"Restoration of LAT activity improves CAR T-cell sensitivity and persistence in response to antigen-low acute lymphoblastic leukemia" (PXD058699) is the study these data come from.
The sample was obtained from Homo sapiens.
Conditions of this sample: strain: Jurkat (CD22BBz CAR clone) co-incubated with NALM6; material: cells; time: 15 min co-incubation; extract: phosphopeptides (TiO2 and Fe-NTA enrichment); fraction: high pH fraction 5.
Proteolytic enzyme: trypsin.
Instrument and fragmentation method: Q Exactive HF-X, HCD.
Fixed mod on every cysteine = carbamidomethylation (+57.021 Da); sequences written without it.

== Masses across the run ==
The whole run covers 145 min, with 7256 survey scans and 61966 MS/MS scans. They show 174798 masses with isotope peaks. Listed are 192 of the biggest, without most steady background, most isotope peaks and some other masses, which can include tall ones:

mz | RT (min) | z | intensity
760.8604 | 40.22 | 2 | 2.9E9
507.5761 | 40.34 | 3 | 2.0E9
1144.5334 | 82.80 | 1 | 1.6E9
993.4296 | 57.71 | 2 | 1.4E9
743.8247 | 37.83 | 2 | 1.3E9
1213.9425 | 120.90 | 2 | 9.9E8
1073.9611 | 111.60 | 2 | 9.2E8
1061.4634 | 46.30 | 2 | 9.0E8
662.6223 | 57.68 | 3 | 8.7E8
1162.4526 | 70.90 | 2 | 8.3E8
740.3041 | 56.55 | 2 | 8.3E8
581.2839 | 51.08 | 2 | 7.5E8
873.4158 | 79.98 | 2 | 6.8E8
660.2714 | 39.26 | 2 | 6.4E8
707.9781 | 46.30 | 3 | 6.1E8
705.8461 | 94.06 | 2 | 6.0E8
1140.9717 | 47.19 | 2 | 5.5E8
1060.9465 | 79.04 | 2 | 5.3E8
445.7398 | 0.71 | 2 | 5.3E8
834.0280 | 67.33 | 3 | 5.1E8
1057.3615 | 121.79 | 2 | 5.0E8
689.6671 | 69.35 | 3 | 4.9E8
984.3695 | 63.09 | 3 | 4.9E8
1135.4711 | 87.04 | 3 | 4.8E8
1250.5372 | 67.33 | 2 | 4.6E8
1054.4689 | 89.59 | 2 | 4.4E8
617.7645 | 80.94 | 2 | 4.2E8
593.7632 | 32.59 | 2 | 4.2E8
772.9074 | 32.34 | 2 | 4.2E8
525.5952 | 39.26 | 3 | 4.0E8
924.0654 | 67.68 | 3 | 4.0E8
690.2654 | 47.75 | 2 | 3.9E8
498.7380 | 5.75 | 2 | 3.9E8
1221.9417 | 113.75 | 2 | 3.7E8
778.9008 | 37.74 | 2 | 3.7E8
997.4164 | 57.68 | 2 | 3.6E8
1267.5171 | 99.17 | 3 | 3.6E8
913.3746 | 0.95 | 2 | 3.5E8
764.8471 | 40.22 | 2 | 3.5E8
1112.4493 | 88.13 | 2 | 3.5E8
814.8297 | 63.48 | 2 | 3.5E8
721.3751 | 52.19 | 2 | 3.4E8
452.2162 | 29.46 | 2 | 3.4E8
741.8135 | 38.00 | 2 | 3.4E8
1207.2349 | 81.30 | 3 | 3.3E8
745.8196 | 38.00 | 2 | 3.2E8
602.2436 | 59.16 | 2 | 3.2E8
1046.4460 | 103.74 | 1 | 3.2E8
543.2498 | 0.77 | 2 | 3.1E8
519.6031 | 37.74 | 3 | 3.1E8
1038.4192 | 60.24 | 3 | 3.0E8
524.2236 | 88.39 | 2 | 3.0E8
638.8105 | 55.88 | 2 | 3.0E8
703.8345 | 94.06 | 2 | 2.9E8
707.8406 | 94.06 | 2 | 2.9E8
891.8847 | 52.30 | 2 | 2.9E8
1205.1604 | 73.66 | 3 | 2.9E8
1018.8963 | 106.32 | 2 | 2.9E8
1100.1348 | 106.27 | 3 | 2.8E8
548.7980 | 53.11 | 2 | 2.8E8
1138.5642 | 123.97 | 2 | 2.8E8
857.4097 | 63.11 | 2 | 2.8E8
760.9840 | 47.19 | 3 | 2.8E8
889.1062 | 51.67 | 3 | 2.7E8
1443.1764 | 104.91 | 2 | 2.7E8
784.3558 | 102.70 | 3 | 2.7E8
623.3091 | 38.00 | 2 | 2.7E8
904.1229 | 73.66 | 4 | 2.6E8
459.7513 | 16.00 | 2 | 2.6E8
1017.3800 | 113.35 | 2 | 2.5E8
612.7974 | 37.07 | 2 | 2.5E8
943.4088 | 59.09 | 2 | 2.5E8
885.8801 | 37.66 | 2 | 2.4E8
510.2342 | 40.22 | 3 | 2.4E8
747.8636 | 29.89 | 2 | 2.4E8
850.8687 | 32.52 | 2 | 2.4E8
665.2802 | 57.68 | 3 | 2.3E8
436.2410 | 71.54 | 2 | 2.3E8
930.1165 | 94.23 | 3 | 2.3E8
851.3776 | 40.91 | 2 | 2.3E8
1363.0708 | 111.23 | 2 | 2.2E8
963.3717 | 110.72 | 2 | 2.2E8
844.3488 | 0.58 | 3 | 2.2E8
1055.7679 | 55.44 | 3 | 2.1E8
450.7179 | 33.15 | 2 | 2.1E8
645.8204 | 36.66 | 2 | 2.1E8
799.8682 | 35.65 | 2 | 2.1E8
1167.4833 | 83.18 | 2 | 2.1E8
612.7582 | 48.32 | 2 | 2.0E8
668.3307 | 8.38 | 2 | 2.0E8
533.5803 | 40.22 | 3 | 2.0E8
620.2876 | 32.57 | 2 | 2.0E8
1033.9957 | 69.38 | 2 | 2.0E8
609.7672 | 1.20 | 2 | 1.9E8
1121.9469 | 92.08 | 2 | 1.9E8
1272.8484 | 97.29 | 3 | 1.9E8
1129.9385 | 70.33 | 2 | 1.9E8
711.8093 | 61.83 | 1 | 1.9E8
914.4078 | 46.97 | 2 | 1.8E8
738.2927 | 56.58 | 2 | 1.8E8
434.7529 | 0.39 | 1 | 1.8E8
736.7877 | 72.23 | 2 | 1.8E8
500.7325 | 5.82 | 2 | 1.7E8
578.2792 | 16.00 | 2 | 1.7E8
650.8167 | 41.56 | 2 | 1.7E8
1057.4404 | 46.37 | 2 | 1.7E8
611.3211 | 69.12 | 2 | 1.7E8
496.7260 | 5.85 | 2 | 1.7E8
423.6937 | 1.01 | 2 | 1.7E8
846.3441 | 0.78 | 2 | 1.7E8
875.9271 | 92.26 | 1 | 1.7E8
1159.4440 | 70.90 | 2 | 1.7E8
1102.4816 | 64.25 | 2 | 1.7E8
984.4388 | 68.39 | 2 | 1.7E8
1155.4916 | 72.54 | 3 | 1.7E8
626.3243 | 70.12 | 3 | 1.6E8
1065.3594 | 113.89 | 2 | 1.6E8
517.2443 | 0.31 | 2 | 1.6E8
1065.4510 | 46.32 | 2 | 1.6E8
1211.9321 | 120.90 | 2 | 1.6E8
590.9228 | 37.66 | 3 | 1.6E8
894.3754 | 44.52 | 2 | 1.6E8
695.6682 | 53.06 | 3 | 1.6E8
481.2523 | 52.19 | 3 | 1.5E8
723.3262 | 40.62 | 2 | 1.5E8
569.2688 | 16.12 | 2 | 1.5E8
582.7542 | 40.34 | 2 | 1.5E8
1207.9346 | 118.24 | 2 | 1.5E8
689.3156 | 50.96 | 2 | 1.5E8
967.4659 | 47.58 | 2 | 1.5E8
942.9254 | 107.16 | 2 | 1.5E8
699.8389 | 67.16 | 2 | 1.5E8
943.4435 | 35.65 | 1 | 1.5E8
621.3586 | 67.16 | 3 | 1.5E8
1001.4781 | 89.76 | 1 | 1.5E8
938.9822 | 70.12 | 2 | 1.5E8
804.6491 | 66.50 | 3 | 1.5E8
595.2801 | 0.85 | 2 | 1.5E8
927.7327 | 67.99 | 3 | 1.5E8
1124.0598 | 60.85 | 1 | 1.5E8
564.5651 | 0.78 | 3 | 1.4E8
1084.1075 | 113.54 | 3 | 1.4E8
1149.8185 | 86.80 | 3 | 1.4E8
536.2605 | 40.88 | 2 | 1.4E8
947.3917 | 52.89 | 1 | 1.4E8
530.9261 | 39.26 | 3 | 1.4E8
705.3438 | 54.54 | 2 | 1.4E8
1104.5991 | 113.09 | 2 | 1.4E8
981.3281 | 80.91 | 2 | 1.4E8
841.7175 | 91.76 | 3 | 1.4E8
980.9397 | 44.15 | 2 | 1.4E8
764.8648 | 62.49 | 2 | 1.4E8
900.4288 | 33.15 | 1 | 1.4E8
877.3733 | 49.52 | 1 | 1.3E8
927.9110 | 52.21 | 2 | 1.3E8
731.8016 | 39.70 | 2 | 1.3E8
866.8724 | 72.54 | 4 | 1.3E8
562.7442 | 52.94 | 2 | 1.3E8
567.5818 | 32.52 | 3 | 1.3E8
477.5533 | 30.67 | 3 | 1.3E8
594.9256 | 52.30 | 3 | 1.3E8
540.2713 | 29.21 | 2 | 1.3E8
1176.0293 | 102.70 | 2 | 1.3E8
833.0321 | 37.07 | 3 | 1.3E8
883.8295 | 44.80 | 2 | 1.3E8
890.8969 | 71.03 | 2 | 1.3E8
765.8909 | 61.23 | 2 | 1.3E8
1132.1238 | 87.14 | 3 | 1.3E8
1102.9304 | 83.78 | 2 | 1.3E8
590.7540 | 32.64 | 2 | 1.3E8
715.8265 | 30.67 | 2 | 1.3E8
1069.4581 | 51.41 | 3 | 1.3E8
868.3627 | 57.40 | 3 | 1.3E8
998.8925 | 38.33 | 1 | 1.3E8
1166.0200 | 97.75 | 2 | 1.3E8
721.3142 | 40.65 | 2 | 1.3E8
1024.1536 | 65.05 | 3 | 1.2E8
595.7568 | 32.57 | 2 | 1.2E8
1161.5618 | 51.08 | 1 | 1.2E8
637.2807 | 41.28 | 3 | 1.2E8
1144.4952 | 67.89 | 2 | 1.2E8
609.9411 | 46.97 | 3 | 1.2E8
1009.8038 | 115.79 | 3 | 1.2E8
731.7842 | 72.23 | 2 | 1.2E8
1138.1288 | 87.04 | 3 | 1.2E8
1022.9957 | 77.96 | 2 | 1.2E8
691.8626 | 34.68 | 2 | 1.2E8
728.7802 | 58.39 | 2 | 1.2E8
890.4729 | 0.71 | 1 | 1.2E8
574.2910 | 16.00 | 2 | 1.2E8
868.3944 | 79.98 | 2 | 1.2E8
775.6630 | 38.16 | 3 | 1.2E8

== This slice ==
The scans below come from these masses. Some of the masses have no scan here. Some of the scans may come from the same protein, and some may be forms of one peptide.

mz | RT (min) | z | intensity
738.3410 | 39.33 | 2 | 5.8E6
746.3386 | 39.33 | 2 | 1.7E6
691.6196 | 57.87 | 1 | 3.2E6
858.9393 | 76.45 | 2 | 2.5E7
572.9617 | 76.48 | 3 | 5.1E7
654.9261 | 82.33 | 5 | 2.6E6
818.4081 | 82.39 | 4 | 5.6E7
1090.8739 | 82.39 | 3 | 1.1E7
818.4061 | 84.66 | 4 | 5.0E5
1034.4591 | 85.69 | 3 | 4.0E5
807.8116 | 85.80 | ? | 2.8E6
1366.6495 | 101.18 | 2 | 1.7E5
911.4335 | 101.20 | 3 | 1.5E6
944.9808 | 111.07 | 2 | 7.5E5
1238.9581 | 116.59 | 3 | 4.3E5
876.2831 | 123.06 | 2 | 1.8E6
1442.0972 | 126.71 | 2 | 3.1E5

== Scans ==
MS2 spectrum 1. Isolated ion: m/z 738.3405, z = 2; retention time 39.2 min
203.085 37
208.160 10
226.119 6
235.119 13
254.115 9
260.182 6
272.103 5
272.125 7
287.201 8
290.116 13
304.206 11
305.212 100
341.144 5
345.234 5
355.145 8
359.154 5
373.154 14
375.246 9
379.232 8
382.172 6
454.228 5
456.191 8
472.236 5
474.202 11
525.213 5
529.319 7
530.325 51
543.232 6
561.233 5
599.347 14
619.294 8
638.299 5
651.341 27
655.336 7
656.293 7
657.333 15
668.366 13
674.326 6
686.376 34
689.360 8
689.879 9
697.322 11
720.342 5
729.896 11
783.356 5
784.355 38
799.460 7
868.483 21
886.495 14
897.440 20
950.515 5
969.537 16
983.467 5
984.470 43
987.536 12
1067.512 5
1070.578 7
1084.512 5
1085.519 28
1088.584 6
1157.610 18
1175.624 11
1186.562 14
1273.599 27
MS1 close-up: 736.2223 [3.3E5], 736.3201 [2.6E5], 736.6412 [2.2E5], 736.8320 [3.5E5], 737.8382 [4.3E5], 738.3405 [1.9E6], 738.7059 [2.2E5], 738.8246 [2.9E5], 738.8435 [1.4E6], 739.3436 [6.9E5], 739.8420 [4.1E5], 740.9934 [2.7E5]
Best match: AMSTTSISS(ph)PQPGK(+4), probability 0.99
From: Drebrin-like protein (DBNL, Q9UJU6)
Matched peaks: 203.085 is b(2), 208.160 is y(2), 226.119 is int PQ, 272.103 is b(3)-18, 287.201 is y(3)-18, 290.116 is b(3), 305.212 is y(3), 373.154 is b(4)-18, 474.202 is b(5)-18, 530.325 is y(5), 561.233 is b(6)-18, 599.347 is y(6)-98, 686.376 is y(7)-98, 689.360 is precursor-98(2+), 697.322 is y(6), 784.355 is y(7), 799.460 is y(8)-98, 886.495 is y(9)-98, 897.440 is y(8), 984.470 is y(9), 987.536 is y(10)-98, 1067.512 is y(10)-18, 1085.519 is y(10), 1088.584 is y(11)-98, 1175.624 is y(12)-98, 1186.562 is y(11), 1273.599 is y(12)

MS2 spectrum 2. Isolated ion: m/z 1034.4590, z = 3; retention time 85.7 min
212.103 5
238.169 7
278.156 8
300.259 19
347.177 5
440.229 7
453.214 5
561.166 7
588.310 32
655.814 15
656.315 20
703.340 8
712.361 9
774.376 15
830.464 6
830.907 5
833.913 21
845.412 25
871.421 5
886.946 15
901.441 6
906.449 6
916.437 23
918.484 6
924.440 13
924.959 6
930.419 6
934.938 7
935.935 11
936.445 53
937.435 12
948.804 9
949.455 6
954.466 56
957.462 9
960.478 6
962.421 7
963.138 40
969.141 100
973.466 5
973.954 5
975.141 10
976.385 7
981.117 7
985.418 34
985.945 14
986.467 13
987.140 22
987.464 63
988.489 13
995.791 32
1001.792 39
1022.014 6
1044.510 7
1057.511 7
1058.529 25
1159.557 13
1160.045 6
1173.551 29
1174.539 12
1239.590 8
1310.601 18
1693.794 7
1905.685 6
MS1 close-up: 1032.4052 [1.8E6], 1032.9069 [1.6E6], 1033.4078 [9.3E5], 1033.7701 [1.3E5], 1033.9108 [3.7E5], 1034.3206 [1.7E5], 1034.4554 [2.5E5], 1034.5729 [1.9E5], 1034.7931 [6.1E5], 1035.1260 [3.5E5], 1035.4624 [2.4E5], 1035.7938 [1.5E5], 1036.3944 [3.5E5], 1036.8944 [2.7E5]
Best match: T(ph)S(ph)LASLRSEQSN(deam)GSVLHDAAAAADSPAGTR, probability 0.90
From: Junctophilin-1 (JPH1, Q9HDC5)
Matched peaks: 588.310 is y(6), 655.814 is y(14)(2+), 656.315 is y(14)(2+) isotope, 703.340 is y(7), 712.361 is y(15)(2+), 774.376 is y(8), 833.913 is y(18)(2+), 845.412 is y(9), 916.437 is y(10), 934.938 is y(20)(2+), 976.385 is b(8), 1001.792 is precursor-98(3+), 1058.529 is y(12), 1173.551 is y(13), 1310.601 is y(14), 1693.794 is b(16)-98

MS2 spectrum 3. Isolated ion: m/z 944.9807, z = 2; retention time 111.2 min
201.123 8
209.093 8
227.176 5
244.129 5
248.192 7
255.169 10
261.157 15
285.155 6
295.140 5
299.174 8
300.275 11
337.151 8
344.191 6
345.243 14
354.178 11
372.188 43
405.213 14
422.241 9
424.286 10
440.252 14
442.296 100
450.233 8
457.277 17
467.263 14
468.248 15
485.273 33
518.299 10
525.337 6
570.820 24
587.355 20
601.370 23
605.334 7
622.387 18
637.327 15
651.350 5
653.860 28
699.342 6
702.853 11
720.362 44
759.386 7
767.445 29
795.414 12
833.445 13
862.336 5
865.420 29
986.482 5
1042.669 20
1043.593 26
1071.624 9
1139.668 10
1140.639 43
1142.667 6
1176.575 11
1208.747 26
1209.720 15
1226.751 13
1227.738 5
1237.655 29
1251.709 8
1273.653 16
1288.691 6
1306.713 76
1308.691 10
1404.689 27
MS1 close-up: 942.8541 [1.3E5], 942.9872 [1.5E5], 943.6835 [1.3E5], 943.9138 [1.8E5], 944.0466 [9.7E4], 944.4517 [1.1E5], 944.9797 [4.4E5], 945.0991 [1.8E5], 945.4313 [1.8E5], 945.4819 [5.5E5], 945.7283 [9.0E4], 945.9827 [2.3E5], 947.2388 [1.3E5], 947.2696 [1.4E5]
Best match: SVGQLPS(ph)PPLLPT(ph)PPPK(+4), probability 0.99
From: Phosphatase and actin regulator 3 (PHACTR3, Q96KR7)
Matched peaks: 227.176 is int LL, 244.129 is b(3), 248.192 is y(2), 285.155 is int VGQ, 344.191 is a(4), 345.243 is y(3), 354.178 is b(4)-18, 372.188 is b(4), 424.286 is y(4)-18, 442.296 is y(4), 457.277 is a(5), 467.263 is b(5)-18, 468.248 is b(5)-17, 485.273 is b(5), 525.337 is y(5)-98, 570.820 is y(10)(2+), 605.334 is y(11)-98(2+), 622.387 is y(6)-98, 651.350 is b(7)-98, 653.860 is y(12)-98(2+), 702.853 is y(12)(2+), 720.362 is y(6), 759.386 is y(13)(2+), 833.445 is y(7), 1042.669 is y(10)-98, 1043.593 is y(9), 1071.624 is b(11)-98, 1140.639 is y(10), 1306.713 is y(12)-98, 1404.689 is y(12)

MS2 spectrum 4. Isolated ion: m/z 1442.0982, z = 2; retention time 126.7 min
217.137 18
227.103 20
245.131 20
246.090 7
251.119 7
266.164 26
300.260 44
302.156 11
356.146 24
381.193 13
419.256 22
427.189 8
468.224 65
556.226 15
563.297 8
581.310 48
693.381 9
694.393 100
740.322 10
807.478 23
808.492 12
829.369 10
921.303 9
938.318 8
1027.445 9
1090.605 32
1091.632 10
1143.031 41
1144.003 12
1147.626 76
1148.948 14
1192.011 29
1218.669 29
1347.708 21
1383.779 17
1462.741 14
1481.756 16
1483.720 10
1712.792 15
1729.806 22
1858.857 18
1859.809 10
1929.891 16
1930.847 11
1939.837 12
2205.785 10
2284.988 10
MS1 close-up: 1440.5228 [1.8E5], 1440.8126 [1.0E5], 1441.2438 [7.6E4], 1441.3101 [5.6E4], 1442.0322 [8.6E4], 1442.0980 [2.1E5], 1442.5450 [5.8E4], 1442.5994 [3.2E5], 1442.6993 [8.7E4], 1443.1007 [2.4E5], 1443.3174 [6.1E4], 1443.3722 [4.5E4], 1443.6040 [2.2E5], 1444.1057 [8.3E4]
Best match: MLGTPEEAES(ph)S(ph)EDEAGPWILLSDDK(+4), probability 0.80 / MLGT(ph)PEEAESS(ph)EDEAGPWILLSDDK(+4), probability 0.15 / MLGT(ph)PEEAES(ph)SEDEAGPWILLSDDK(+4), probability 0.05
The fragments leave the site open.
From: Rab-interacting lysosomal protein (RILP, Q96NA2)
Matched peaks (top candidate): 217.137 is a(2), 227.103 is int PE, 245.131 is b(2), 266.164 is y(2), 302.156 is b(3), 356.146 is int PEE, 381.193 is y(3), 468.224 is y(4), 556.226 is int PEEAE, 563.297 is y(5)-18, 581.310 is y(5), 694.393 is y(6), 740.322 is b(7)-18, 807.478 is y(7), 829.369 is b(8), 1027.445 is b(10)-98, 1090.605 is y(9), 1147.626 is y(10), 1192.011 is y(21)-98(2+), 1218.669 is y(11), 1347.708 is y(12), 1462.741 is y(13)

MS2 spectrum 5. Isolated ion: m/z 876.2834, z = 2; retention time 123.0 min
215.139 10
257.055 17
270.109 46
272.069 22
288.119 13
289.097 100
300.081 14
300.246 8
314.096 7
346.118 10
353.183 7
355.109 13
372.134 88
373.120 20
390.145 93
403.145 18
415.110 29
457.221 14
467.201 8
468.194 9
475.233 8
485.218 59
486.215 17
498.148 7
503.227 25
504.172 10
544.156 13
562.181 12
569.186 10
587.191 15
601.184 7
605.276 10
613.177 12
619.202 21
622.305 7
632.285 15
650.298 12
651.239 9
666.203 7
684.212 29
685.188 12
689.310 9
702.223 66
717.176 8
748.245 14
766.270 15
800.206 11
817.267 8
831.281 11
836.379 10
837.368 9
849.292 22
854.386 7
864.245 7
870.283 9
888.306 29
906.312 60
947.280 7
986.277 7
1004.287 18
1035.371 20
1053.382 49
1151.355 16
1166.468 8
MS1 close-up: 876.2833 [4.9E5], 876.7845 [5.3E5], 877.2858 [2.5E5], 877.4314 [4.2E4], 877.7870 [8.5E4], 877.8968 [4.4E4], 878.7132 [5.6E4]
Best match: CQTLFGFDS(ph)DDES(ph)A, probability 0.98
From: Zinc finger protein 654 (ZNF654, Q8IZM8)
Matched peaks: 215.139 is int TL, 257.055 is y(2), 272.069 is b(2)-17, 288.119 is y(3)-98, 289.097 is b(2), 372.134 is b(3)-18, 373.120 is b(3)-17, 390.145 is b(3), 403.145 is y(4)-98, 475.233 is a(4), 485.218 is b(4)-18, 503.227 is b(4), 622.305 is a(5), 632.285 is b(5)-18, 650.298 is b(5), 689.310 is b(6)-18, 800.206 is y(7)-98, 836.379 is b(7)-18, 837.368 is b(7)-17, 854.386 is b(7), 1004.287 is y(9)-98, 1151.355 is y(10)-98

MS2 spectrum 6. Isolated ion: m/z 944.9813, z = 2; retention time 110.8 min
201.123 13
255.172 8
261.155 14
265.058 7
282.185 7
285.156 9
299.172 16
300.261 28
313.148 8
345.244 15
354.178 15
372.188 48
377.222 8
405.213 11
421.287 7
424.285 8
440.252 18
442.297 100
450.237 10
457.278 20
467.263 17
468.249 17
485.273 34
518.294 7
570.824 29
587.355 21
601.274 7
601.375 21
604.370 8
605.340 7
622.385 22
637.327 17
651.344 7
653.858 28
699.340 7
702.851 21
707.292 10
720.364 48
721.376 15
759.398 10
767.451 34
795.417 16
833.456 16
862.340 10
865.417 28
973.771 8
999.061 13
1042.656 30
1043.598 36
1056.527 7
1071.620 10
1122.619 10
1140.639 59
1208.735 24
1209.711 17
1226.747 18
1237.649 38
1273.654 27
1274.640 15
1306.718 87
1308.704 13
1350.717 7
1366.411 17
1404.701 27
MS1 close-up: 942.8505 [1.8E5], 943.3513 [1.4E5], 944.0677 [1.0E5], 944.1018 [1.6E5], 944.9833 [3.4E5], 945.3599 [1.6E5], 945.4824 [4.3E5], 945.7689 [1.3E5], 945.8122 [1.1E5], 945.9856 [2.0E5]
Same precursor as scan 3 and at about the same time. Shared peaks include that scan's y(6), y(7), y(9), y(10), y(10)(2+), y(12), y(12)(2+) and y(13)(2+).
Best match: SVGQLPS(ph)PPLLPT(ph)PPPK(+4), probability 0.99
From: Phosphatase and actin regulator 3 (PHACTR3, Q96KR7)
Matched peaks: 265.058 is int PS(ph), 285.156 is int VGQ, 299.172 is int GQL, 345.244 is y(3), 354.178 is b(4)-18, 372.188 is b(4), 424.285 is y(4)-18, 442.297 is y(4), 457.278 is a(5), 467.263 is b(5)-18, 468.249 is b(5)-17, 485.273 is b(5), 570.824 is y(10)(2+), 605.340 is y(11)-98(2+), 622.385 is y(6)-98, 651.344 is b(7)-98, 653.858 is y(12)-98(2+), 702.851 is y(12)(2+), 720.364 is y(6), 759.398 is y(13)(2+), 833.456 is y(7), 1042.656 is y(10)-98, 1043.598 is y(9), 1056.527 is b(10), 1071.620 is b(11)-98, 1122.619 is y(10)-18, 1140.639 is y(10), 1306.718 is y(12)-98, 1404.701 is y(12)

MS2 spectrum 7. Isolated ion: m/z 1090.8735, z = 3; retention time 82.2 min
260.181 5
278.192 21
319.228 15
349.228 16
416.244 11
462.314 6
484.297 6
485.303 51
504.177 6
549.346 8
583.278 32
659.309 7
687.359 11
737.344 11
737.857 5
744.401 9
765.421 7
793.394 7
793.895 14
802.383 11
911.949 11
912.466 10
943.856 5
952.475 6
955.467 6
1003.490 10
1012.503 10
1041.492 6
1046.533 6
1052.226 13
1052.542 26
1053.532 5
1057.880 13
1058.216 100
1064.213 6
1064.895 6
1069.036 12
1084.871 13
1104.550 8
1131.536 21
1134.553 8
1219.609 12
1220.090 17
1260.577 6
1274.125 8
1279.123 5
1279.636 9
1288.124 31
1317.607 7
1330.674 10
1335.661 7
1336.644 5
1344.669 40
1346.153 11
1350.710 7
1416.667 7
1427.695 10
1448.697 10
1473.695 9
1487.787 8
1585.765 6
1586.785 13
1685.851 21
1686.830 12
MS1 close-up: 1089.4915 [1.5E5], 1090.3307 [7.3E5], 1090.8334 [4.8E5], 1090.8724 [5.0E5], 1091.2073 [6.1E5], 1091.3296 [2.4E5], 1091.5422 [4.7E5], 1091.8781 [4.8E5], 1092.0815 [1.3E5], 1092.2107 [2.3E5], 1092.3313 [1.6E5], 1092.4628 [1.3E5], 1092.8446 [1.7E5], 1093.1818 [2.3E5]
Best match: R(+6)PTPNDDTLDEGVGLVHSNIATEHIPS(ph)PAK(+4), probability 0.95
From: Hydroxymethylglutaryl-CoA synthase, cytoplasmic (HMGCS1, Q01581)
Matched peaks: 260.181 is b(2), 319.228 is y(3), 485.303 is y(5)-98, 583.278 is y(5), 659.309 is b(12)(2+), 687.359 is b(6), 737.344 is b(14)(2+), 744.401 is y(14)-98(2+), 793.394 is y(14)(2+), 793.895 is b(15)(2+), 802.383 is b(7), 911.949 is b(17)(2+), 955.467 is b(18)(2+), 1003.490 is b(19)-18(2+), 1012.503 is b(19)(2+), 1058.216 is precursor-98(3+), 1069.036 is b(20)(2+), 1084.871 is precursor-18(3+), 1104.550 is b(21)(2+), 1131.536 is b(10), 1134.553 is y(10), 1219.609 is b(23)(2+), 1260.577 is b(11), 1279.123 is b(24)-18(2+), 1279.636 is b(24)-17(2+), 1288.124 is b(24)(2+), 1317.607 is b(12), 1335.661 is b(25)-18(2+), 1344.669 is b(25)(2+), 1350.710 is y(13)-98, 1416.667 is b(13), 1427.695 is b(27)-98(2+), 1448.697 is y(13), 1473.695 is b(14), 1487.787 is y(14)-98, 1585.765 is y(14), 1586.785 is b(15), 1685.851 is b(16)

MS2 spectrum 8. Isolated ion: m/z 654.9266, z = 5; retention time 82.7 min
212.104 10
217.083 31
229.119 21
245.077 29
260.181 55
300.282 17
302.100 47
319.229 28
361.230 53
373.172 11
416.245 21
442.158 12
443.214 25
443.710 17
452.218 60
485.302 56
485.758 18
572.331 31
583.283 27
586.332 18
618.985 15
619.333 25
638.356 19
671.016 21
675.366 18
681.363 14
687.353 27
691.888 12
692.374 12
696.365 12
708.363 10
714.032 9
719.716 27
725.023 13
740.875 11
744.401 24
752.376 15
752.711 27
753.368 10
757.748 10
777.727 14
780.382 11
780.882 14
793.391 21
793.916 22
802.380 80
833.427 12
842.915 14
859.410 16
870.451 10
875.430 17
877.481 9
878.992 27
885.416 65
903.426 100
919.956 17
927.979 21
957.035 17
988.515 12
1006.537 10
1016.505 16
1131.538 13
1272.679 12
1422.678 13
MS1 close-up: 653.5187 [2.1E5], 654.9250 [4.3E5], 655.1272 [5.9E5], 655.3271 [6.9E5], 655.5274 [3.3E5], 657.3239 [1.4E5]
Same neutral mass as scan 7, in a different charge state and at about the same time. Recurring here: that scan's b(2), b(6), b(7), b(10), y(3), y(5) and y(14)(2+).
Best match: R(+6)PTPNDDTLDEGVGLVHSNIATEHIPS(ph)PAK(+4), probability 0.99
From: Hydroxymethylglutaryl-CoA synthase, cytoplasmic (HMGCS1, Q01581)
Matched peaks: 212.104 is int PN, 217.083 is int DT, 229.119 is int LD, 245.077 is int DE, 260.181 is b(2), 302.100 is int DEG, 319.229 is y(3), 361.230 is b(3), 442.158 is int PNDD, 443.214 is b(8)-18(2+), 443.710 is b(8)-17(2+), 452.218 is b(8)(2+), 485.302 is y(5)-98, 572.331 is b(5), 583.283 is y(5), 618.985 is y(17)(3+), 671.016 is y(19)(3+), 687.353 is b(6), 696.365 is y(6), 714.032 is y(20)(3+), 744.401 is y(14)-98(2+), 752.376 is y(21)(3+), 752.711 is y(21)(3+) isotope, 793.391 is y(14)(2+), 802.380 is b(7), 833.427 is y(7), 842.915 is y(15)(2+), 875.430 is a(8), 878.992 is y(17)-98(2+), 885.416 is b(8)-18, 903.426 is b(8), 927.979 is y(17)(2+), 957.035 is y(19)-98(2+), 988.515 is a(9), 1016.505 is b(9), 1131.538 is b(10)

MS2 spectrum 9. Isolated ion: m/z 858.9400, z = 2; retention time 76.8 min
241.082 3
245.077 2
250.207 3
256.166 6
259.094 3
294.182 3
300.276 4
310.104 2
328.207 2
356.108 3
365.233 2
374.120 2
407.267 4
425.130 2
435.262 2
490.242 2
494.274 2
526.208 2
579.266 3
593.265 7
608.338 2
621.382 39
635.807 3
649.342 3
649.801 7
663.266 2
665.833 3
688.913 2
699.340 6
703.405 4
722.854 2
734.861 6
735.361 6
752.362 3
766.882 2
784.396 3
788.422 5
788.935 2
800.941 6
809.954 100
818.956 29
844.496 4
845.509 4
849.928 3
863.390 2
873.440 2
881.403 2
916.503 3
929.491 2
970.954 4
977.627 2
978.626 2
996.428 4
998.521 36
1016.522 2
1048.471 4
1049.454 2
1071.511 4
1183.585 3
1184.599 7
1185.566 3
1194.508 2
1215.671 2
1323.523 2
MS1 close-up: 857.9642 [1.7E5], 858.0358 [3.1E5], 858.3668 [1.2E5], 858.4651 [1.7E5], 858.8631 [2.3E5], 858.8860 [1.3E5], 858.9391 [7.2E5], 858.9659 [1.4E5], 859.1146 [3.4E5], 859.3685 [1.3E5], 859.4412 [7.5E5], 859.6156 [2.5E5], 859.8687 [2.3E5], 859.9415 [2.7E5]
Best match: ALAMPGR(+6)PES(ph)PPVFR(+6), probability 0.99
From: KN motif and ankyrin repeat domain-containing protein 2 (KANK2, Q63ZY3)
Matched peaks: 256.166 is b(3), 294.182 is int PPV, 328.207 is y(2), 621.382 is y(5), 665.833 is y(11)(2+), 703.405 is b(7), 722.854 is y(12)-17(2+), 766.882 is y(13)(2+), 809.954 is precursor-98(2+), 849.928 is precursor-18(2+), 916.503 is y(8)-98, 929.491 is b(9), 998.521 is b(10)-98

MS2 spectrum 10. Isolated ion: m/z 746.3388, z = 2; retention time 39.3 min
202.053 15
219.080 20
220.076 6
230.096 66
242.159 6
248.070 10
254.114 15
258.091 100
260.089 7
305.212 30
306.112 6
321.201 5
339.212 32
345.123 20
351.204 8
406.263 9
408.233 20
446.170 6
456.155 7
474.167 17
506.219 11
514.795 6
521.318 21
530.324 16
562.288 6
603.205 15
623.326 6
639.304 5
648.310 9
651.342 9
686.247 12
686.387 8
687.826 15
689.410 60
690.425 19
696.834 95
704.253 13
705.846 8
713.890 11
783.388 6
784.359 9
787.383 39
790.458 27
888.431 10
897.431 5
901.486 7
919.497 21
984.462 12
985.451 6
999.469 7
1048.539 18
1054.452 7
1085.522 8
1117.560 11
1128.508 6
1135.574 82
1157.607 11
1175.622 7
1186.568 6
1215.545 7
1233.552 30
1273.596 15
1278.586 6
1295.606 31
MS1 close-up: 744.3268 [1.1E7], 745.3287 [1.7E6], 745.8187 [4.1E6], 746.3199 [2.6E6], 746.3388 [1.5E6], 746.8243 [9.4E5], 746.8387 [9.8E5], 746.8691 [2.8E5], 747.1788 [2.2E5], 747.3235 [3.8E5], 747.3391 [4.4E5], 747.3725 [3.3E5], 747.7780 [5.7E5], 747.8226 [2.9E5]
Against scan 1, this peptide measures about 16.00 Da heavier. Recurring here: scan 1's y(3), y(5), y(7), y(8), y(9), y(10), y(11) and y(12). Moved by the same mass: scan 1's b(2) to 219.080, b(3) to 306.112.
Best match: AM(ox)STTSISS(ph)PQPGK(+4), probability 0.55 / AM(ox)STTSIS(ph)SPQPGK(+4), probability 0.30
The fragments leave the site open.
From: Drebrin-like protein (DBNL, Q9UJU6)
Matched peaks (top candidate): 219.080 is b(2), 305.212 is y(3), 306.112 is b(3), 530.324 is y(5), 784.359 is y(7), 897.431 is y(8), 984.462 is y(9), 1085.522 is y(10), 1175.622 is y(12)-98, 1186.568 is y(11), 1273.596 is y(12)

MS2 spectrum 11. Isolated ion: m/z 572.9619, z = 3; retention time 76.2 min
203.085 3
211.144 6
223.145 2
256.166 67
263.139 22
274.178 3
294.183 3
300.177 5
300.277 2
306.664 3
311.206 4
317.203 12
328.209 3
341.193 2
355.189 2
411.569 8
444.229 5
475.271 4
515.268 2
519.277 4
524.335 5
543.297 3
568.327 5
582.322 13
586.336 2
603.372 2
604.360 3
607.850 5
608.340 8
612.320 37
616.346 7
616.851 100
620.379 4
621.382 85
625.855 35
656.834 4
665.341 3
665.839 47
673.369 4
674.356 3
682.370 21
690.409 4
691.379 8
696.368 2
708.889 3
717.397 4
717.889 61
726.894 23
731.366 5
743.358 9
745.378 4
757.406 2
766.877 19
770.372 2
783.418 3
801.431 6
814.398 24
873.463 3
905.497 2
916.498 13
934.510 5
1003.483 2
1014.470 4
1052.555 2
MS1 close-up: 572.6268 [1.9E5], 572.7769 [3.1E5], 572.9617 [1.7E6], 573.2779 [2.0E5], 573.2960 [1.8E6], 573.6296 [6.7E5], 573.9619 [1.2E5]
Same neutral mass as scan 9, at another charge. Recurring here: that scan's b(3), y(2), y(5), y(11)(2+) and y(13)(2+).
Best match: ALAMPGR(+6)PES(ph)PPVFR(+6), probability 0.99
From: KN motif and ankyrin repeat domain-containing protein 2 (KANK2, Q63ZY3)
Matched peaks: 203.085 is int AM, 256.166 is b(3), 294.183 is int PPV, 317.203 is int PGR(+6), 328.209 is y(2), 524.335 is y(4), 543.297 is int PGR(+6)PE, 568.327 is y(10)-98(2+), 604.360 is y(5)-17, 616.851 is y(11)-98(2+), 621.382 is y(5), 656.834 is y(11)-18(2+), 665.839 is y(11)(2+), 682.370 is y(12)-98(2+), 690.409 is y(6)-98, 717.889 is y(13)-98(2+), 731.366 is y(12)(2+), 766.877 is y(13)(2+), 770.372 is y(6)-18, 783.418 is b(8)-17, 916.498 is y(8)-98, 1014.470 is y(8)

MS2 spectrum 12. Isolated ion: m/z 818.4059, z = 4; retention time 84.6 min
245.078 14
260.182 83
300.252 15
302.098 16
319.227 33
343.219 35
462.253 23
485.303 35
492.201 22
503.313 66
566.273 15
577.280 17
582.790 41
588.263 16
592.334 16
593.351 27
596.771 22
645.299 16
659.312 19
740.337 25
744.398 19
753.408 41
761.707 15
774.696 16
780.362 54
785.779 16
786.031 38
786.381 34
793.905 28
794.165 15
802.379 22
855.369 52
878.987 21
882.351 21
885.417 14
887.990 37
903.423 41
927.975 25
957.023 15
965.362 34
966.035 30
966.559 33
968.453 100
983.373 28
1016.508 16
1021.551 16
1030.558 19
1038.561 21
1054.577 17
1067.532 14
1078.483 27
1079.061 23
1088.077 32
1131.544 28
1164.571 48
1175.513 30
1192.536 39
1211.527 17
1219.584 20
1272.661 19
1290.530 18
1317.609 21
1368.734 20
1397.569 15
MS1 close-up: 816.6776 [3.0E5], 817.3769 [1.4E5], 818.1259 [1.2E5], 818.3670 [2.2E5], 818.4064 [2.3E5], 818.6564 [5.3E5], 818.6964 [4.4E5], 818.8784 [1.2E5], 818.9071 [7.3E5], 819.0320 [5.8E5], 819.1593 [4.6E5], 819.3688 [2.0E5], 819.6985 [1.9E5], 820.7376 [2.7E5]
Same neutral mass as scan 8, in a different charge state, but 2 min later. A modification may sit on another residue here, which would move the fragments between the two sites. Recurring here: scan 8's b(2), b(7), b(8), b(9), b(10), y(3) and y(17)(2+).
Best match: R(+6)PTPNDDTLDEGVGLVHS(ph)NIATEHIPSPAK(+4), probability 0.65 / R(+6)PTPNDDTLDEGVGLVHSNIATEHIPS(ph)PAK(+4), probability 0.15 / R(+6)PTPNDDTLDEGVGLVHSNIAT(ph)EHIPSPAK(+4), probability 0.15
The fragments leave the site open.
From: Hydroxymethylglutaryl-CoA synthase, cytoplasmic (HMGCS1, Q01581)
Matched peaks (top candidate): 260.182 is b(2), 302.098 is int DEG, 319.227 is y(3), 343.219 is b(3)-18, 485.303 is y(5)-18, 503.313 is y(5), 566.273 is b(10)(2+), 659.312 is b(12)(2+), 744.398 is y(14)-98(2+), 793.905 is b(15)(2+), 802.379 is b(7), 878.987 is y(17)-98(2+), 885.417 is b(8)-18, 903.423 is b(8), 927.975 is y(17)(2+), 957.023 is y(19)-98(2+), 1016.508 is b(9), 1021.551 is y(20)-98(2+), 1054.577 is y(10), 1079.061 is y(21)-98(2+), 1131.544 is b(10), 1317.609 is b(12)

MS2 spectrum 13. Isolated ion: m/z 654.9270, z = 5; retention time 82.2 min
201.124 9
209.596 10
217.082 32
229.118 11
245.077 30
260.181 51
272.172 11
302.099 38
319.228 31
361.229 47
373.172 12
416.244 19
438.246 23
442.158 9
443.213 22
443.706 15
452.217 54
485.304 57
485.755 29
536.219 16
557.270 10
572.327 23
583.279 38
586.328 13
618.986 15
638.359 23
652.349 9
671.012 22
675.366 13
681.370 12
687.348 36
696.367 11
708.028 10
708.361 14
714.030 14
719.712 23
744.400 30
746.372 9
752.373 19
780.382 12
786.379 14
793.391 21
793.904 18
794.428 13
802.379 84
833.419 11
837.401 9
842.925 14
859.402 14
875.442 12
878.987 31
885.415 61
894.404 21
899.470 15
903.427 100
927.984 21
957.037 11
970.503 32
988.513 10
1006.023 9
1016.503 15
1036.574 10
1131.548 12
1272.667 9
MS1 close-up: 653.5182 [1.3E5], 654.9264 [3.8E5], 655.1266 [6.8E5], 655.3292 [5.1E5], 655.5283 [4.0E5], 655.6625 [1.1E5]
Same neutral mass as scan 7, in a different charge state and at about the same time. The peaks in common include that scan's b(2), b(6), b(7), b(10), b(15)(2+), y(3), y(5) and y(14)(2+).
Best match: R(+6)PTPNDDTLDEGVGLVHSNIATEHIPS(ph)PAK(+4), probability 0.99
From: Hydroxymethylglutaryl-CoA synthase, cytoplasmic (HMGCS1, Q01581)
Matched peaks: 201.124 is int LD-28, 217.082 is int DT, 229.118 is int LD, 245.077 is int DE, 260.181 is b(2), 302.099 is int DEG, 319.228 is y(3), 361.229 is b(3), 442.158 is int PNDD, 443.213 is b(8)-18(2+), 443.706 is b(8)-17(2+), 452.217 is b(8)(2+), 485.304 is y(5)-98, 557.270 is b(10)-18(2+), 572.327 is b(5), 583.279 is y(5), 618.986 is y(17)(3+), 671.012 is y(19)(3+), 687.348 is b(6), 696.367 is y(6), 714.030 is y(20)(3+), 744.400 is y(14)-98(2+), 752.373 is y(21)(3+), 793.391 is y(14)(2+), 793.904 is b(15)(2+), 802.379 is b(7), 833.419 is y(7), 842.925 is y(15)(2+), 878.987 is y(17)-98(2+), 885.415 is b(8)-18, 899.470 is y(16)(2+), 903.427 is b(8), 927.984 is y(17)(2+), 957.037 is y(19)-98(2+), 988.513 is a(9), 1006.023 is y(19)(2+), 1016.503 is b(9), 1036.574 is y(10)-98, 1131.548 is b(10)

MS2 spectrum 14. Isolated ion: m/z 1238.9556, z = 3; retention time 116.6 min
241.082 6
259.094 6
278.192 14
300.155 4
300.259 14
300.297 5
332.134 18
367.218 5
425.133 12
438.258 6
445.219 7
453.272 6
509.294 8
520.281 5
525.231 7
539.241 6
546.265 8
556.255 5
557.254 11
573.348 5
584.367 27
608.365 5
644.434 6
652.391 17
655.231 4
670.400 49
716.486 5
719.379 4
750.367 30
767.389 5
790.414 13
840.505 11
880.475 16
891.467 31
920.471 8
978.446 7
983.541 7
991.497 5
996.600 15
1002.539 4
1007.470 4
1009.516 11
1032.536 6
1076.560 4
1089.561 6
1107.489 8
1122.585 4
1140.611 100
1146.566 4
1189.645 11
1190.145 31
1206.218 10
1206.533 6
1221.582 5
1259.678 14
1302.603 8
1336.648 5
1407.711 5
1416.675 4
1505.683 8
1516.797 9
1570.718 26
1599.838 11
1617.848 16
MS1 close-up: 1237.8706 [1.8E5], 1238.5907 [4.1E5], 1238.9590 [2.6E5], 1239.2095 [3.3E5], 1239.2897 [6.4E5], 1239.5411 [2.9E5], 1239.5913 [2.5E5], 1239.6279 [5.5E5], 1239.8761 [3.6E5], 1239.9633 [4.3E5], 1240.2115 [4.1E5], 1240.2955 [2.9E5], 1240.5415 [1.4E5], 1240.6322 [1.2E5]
Best match: R(+6)LEDQAATPTGLGSLTPSAAGS(ph)TAS(ph)LVGVGLPPPTPR(+6), probability 0.20 / R(+6)LEDQAATPTGLGSLTPS(ph)AAGSTAS(ph)LVGVGLPPPTPR(+6), probability 0.10 / R(+6)LEDQAATPTGLGSLTPSAAGST(ph)AS(ph)LVGVGLPPPTPR(+6), probability 0.10 / R(+6)LEDQAATPTGLGSLTPS(ph)AAGS(ph)TASLVGVGLPPPTPR(+6), probability 0.05 / something else, probability 0.55
The fragments leave the site open.
From: KN motif and ankyrin repeat domain-containing protein 2 (KANK2, Q63ZY3), if the peptide is right
Matched peaks (top candidate): 278.192 is y(2), 300.155 is int TPT, 520.281 is b(4), 573.348 is y(5), 652.391 is y(6)-18, 670.400 is y(6), 719.379 is b(6), 790.414 is b(7), 840.505 is y(8), 891.467 is b(8), 996.600 is y(10), 1089.561 is b(10), 1146.566 is b(11), 1259.678 is b(12), 1516.797 is b(15), 1599.838 is b(16)-18, 1617.848 is b(16)

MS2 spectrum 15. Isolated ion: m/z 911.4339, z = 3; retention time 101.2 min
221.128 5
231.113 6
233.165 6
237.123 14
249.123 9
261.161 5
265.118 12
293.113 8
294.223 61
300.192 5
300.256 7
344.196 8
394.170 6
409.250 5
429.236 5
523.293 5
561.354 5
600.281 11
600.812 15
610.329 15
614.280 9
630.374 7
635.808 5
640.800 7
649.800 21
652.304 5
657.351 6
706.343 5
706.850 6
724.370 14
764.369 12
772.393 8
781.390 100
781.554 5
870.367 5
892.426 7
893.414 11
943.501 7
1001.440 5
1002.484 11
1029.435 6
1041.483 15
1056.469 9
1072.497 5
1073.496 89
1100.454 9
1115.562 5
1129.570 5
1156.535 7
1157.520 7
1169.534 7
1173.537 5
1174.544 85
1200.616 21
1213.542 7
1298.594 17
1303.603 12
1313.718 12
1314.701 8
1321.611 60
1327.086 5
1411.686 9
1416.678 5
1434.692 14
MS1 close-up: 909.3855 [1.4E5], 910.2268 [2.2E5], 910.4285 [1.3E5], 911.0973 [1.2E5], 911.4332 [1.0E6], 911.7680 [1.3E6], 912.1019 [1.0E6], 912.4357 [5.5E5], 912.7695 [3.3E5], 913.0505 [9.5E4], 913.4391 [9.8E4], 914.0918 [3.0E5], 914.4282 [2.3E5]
Best match: VVTEK(+4)S(ph)PTDWALFTYEGNSNDIR(+6), probability 0.90 / VVTEK(+4)SPT(ph)DWALFTYEGNSNDIR(+6), probability 0.05
The fragments leave the site open.
From: Drebrin-like protein (DBNL, Q9UJU6)
Matched peaks (top candidate): 221.128 is int FT-28, 231.113 is int FT-18, 233.165 is int LF-28, 237.123 is int TY-28, 249.123 is int FT, 261.161 is int LF, 265.118 is int TY, 293.113 is int YE, 294.223 is y(2), 300.192 is b(3), 409.250 is y(3), 429.236 is b(4), 523.293 is y(4), 561.354 is b(5), 600.812 is b(11)-98(2+), 610.329 is y(5), 614.280 is b(10)(2+), 630.374 is b(6)-98, 640.800 is b(11)-18(2+), 649.800 is b(11)(2+), 652.304 is y(11)-18(2+), 657.351 is b(12)-98(2+), 706.343 is b(12)(2+), 706.850 is b(12)(2+) isotope, 724.370 is y(6), 764.369 is y(7)-17, 781.390 is y(7), 892.426 is y(8)-18, 893.414 is y(8)-17, 943.501 is b(9)-98, 1041.483 is b(9), 1056.469 is y(9)-17, 1073.496 is y(9), 1156.535 is y(10)-18, 1157.520 is y(10)-17, 1174.544 is y(10), 1200.616 is b(11)-98, 1298.594 is b(11), 1303.603 is y(11)-18, 1313.718 is b(12)-98, 1321.611 is y(11), 1411.686 is b(12), 1416.678 is y(12)-18, 1434.692 is y(12)

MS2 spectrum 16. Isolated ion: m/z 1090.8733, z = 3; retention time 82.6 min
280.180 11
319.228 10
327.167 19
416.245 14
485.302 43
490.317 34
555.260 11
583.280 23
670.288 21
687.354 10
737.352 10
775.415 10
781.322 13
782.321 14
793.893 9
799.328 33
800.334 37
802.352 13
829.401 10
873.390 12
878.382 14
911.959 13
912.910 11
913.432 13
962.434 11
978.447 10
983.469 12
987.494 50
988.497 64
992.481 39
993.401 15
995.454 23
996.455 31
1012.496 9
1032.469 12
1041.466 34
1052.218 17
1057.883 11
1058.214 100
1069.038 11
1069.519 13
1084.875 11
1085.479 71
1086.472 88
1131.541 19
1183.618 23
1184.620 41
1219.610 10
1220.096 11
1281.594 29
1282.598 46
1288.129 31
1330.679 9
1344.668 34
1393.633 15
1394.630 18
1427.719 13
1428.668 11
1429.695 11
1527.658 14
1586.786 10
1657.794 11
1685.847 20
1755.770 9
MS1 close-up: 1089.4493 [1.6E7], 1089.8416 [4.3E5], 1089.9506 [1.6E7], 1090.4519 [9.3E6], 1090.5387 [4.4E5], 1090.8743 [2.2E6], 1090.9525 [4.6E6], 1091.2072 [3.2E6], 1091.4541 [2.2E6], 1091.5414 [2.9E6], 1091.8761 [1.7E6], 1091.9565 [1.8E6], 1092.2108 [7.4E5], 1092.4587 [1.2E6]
The same neutral mass as scan 13, at another charge and at about the same time. Recurring here: scan 13's b(6), b(10), b(15)(2+), y(3) and y(5).
Best match: R(+6)PTPNDDTLDEGVGLVHSNIATEHIPS(ph)PAK(+4), probability 0.90
From: Hydroxymethylglutaryl-CoA synthase, cytoplasmic (HMGCS1, Q01581)
Matched peaks: 319.228 is y(3), 485.302 is y(5)-98, 583.280 is y(5), 687.354 is b(6), 737.352 is b(14)(2+), 793.893 is b(15)(2+), 911.959 is b(17)(2+), 1012.496 is b(19)(2+), 1058.214 is precursor-98(3+), 1069.038 is b(20)(2+), 1084.875 is precursor-18(3+), 1131.541 is b(10), 1219.610 is b(23)(2+), 1288.129 is b(24)(2+), 1344.668 is b(25)(2+), 1427.719 is b(27)-98(2+), 1586.786 is b(15), 1685.847 is b(16)

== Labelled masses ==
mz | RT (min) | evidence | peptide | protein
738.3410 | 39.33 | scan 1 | AMSTTSISS(ph)PQPGK(+4) | DBNL
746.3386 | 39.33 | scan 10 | AM(ox)STTSISS(ph)PQPGK(+4) (site uncertain) | DBNL
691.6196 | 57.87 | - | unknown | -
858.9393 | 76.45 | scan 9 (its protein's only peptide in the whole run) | ALAMPGR(+6)PES(ph)PPVFR(+6) | KANK2 (rests on one peptide)
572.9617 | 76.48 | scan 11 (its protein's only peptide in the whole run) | ALAMPGR(+6)PES(ph)PPVFR(+6) | KANK2 (rests on one peptide)
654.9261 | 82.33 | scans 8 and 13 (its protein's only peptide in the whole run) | R(+6)PTPNDDTLDEGVGLVHSNIATEHIPS(ph)PAK(+4) | HMGCS1 (rests on one peptide)
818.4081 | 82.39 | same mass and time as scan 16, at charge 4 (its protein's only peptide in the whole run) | R(+6)PTPNDDTLDEGVGLVHSNIATEHIPS(ph)PAK(+4) | HMGCS1 (rests on one peptide)
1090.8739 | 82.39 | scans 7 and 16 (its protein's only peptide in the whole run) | R(+6)PTPNDDTLDEGVGLVHSNIATEHIPS(ph)PAK(+4) | HMGCS1 (rests on one peptide)
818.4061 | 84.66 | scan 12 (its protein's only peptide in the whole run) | R(+6)PTPNDDTLDEGVGLVHS(ph)NIATEHIPSPAK(+4) (site uncertain) | HMGCS1 (rests on one peptide)
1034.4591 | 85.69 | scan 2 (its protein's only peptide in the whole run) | T(ph)S(ph)LASLRSEQSN(deam)GSVLHDAAAAADSPAGTR | JPH1 (rests on one peptide)
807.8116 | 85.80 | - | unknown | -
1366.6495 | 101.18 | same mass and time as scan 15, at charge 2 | VVTEK(+4)S(ph)PTDWALFTYEGNSNDIR(+6) (site uncertain) | DBNL
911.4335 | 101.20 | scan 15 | VVTEK(+4)S(ph)PTDWALFTYEGNSNDIR(+6) (site uncertain) | DBNL
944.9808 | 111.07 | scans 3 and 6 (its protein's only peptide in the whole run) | SVGQLPS(ph)PPLLPT(ph)PPPK(+4) | PHACTR3 (rests on one peptide)
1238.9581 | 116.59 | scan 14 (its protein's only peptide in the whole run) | R(+6)LEDQAATPTGLGSLTPSAAGS(ph)TAS(ph)LVGVGLPPPTPR(+6) (only a guess) | KANK2, if the peptide is right (rests on one peptide)
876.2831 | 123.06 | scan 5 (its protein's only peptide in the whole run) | CQTLFGFDS(ph)DDES(ph)A | ZNF654 (rests on one peptide)
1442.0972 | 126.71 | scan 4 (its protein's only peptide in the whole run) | MLGTPEEAES(ph)S(ph)EDEAGPWILLSDDK(+4) (site uncertain) | RILP (rests on one peptide)

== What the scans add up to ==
- Scans 1, 10 and 15: 2 peptides of Drebrin-like protein (DBNL, Q9UJU6). These scans cover residues 19-41 and 267-280 of its 430 residues.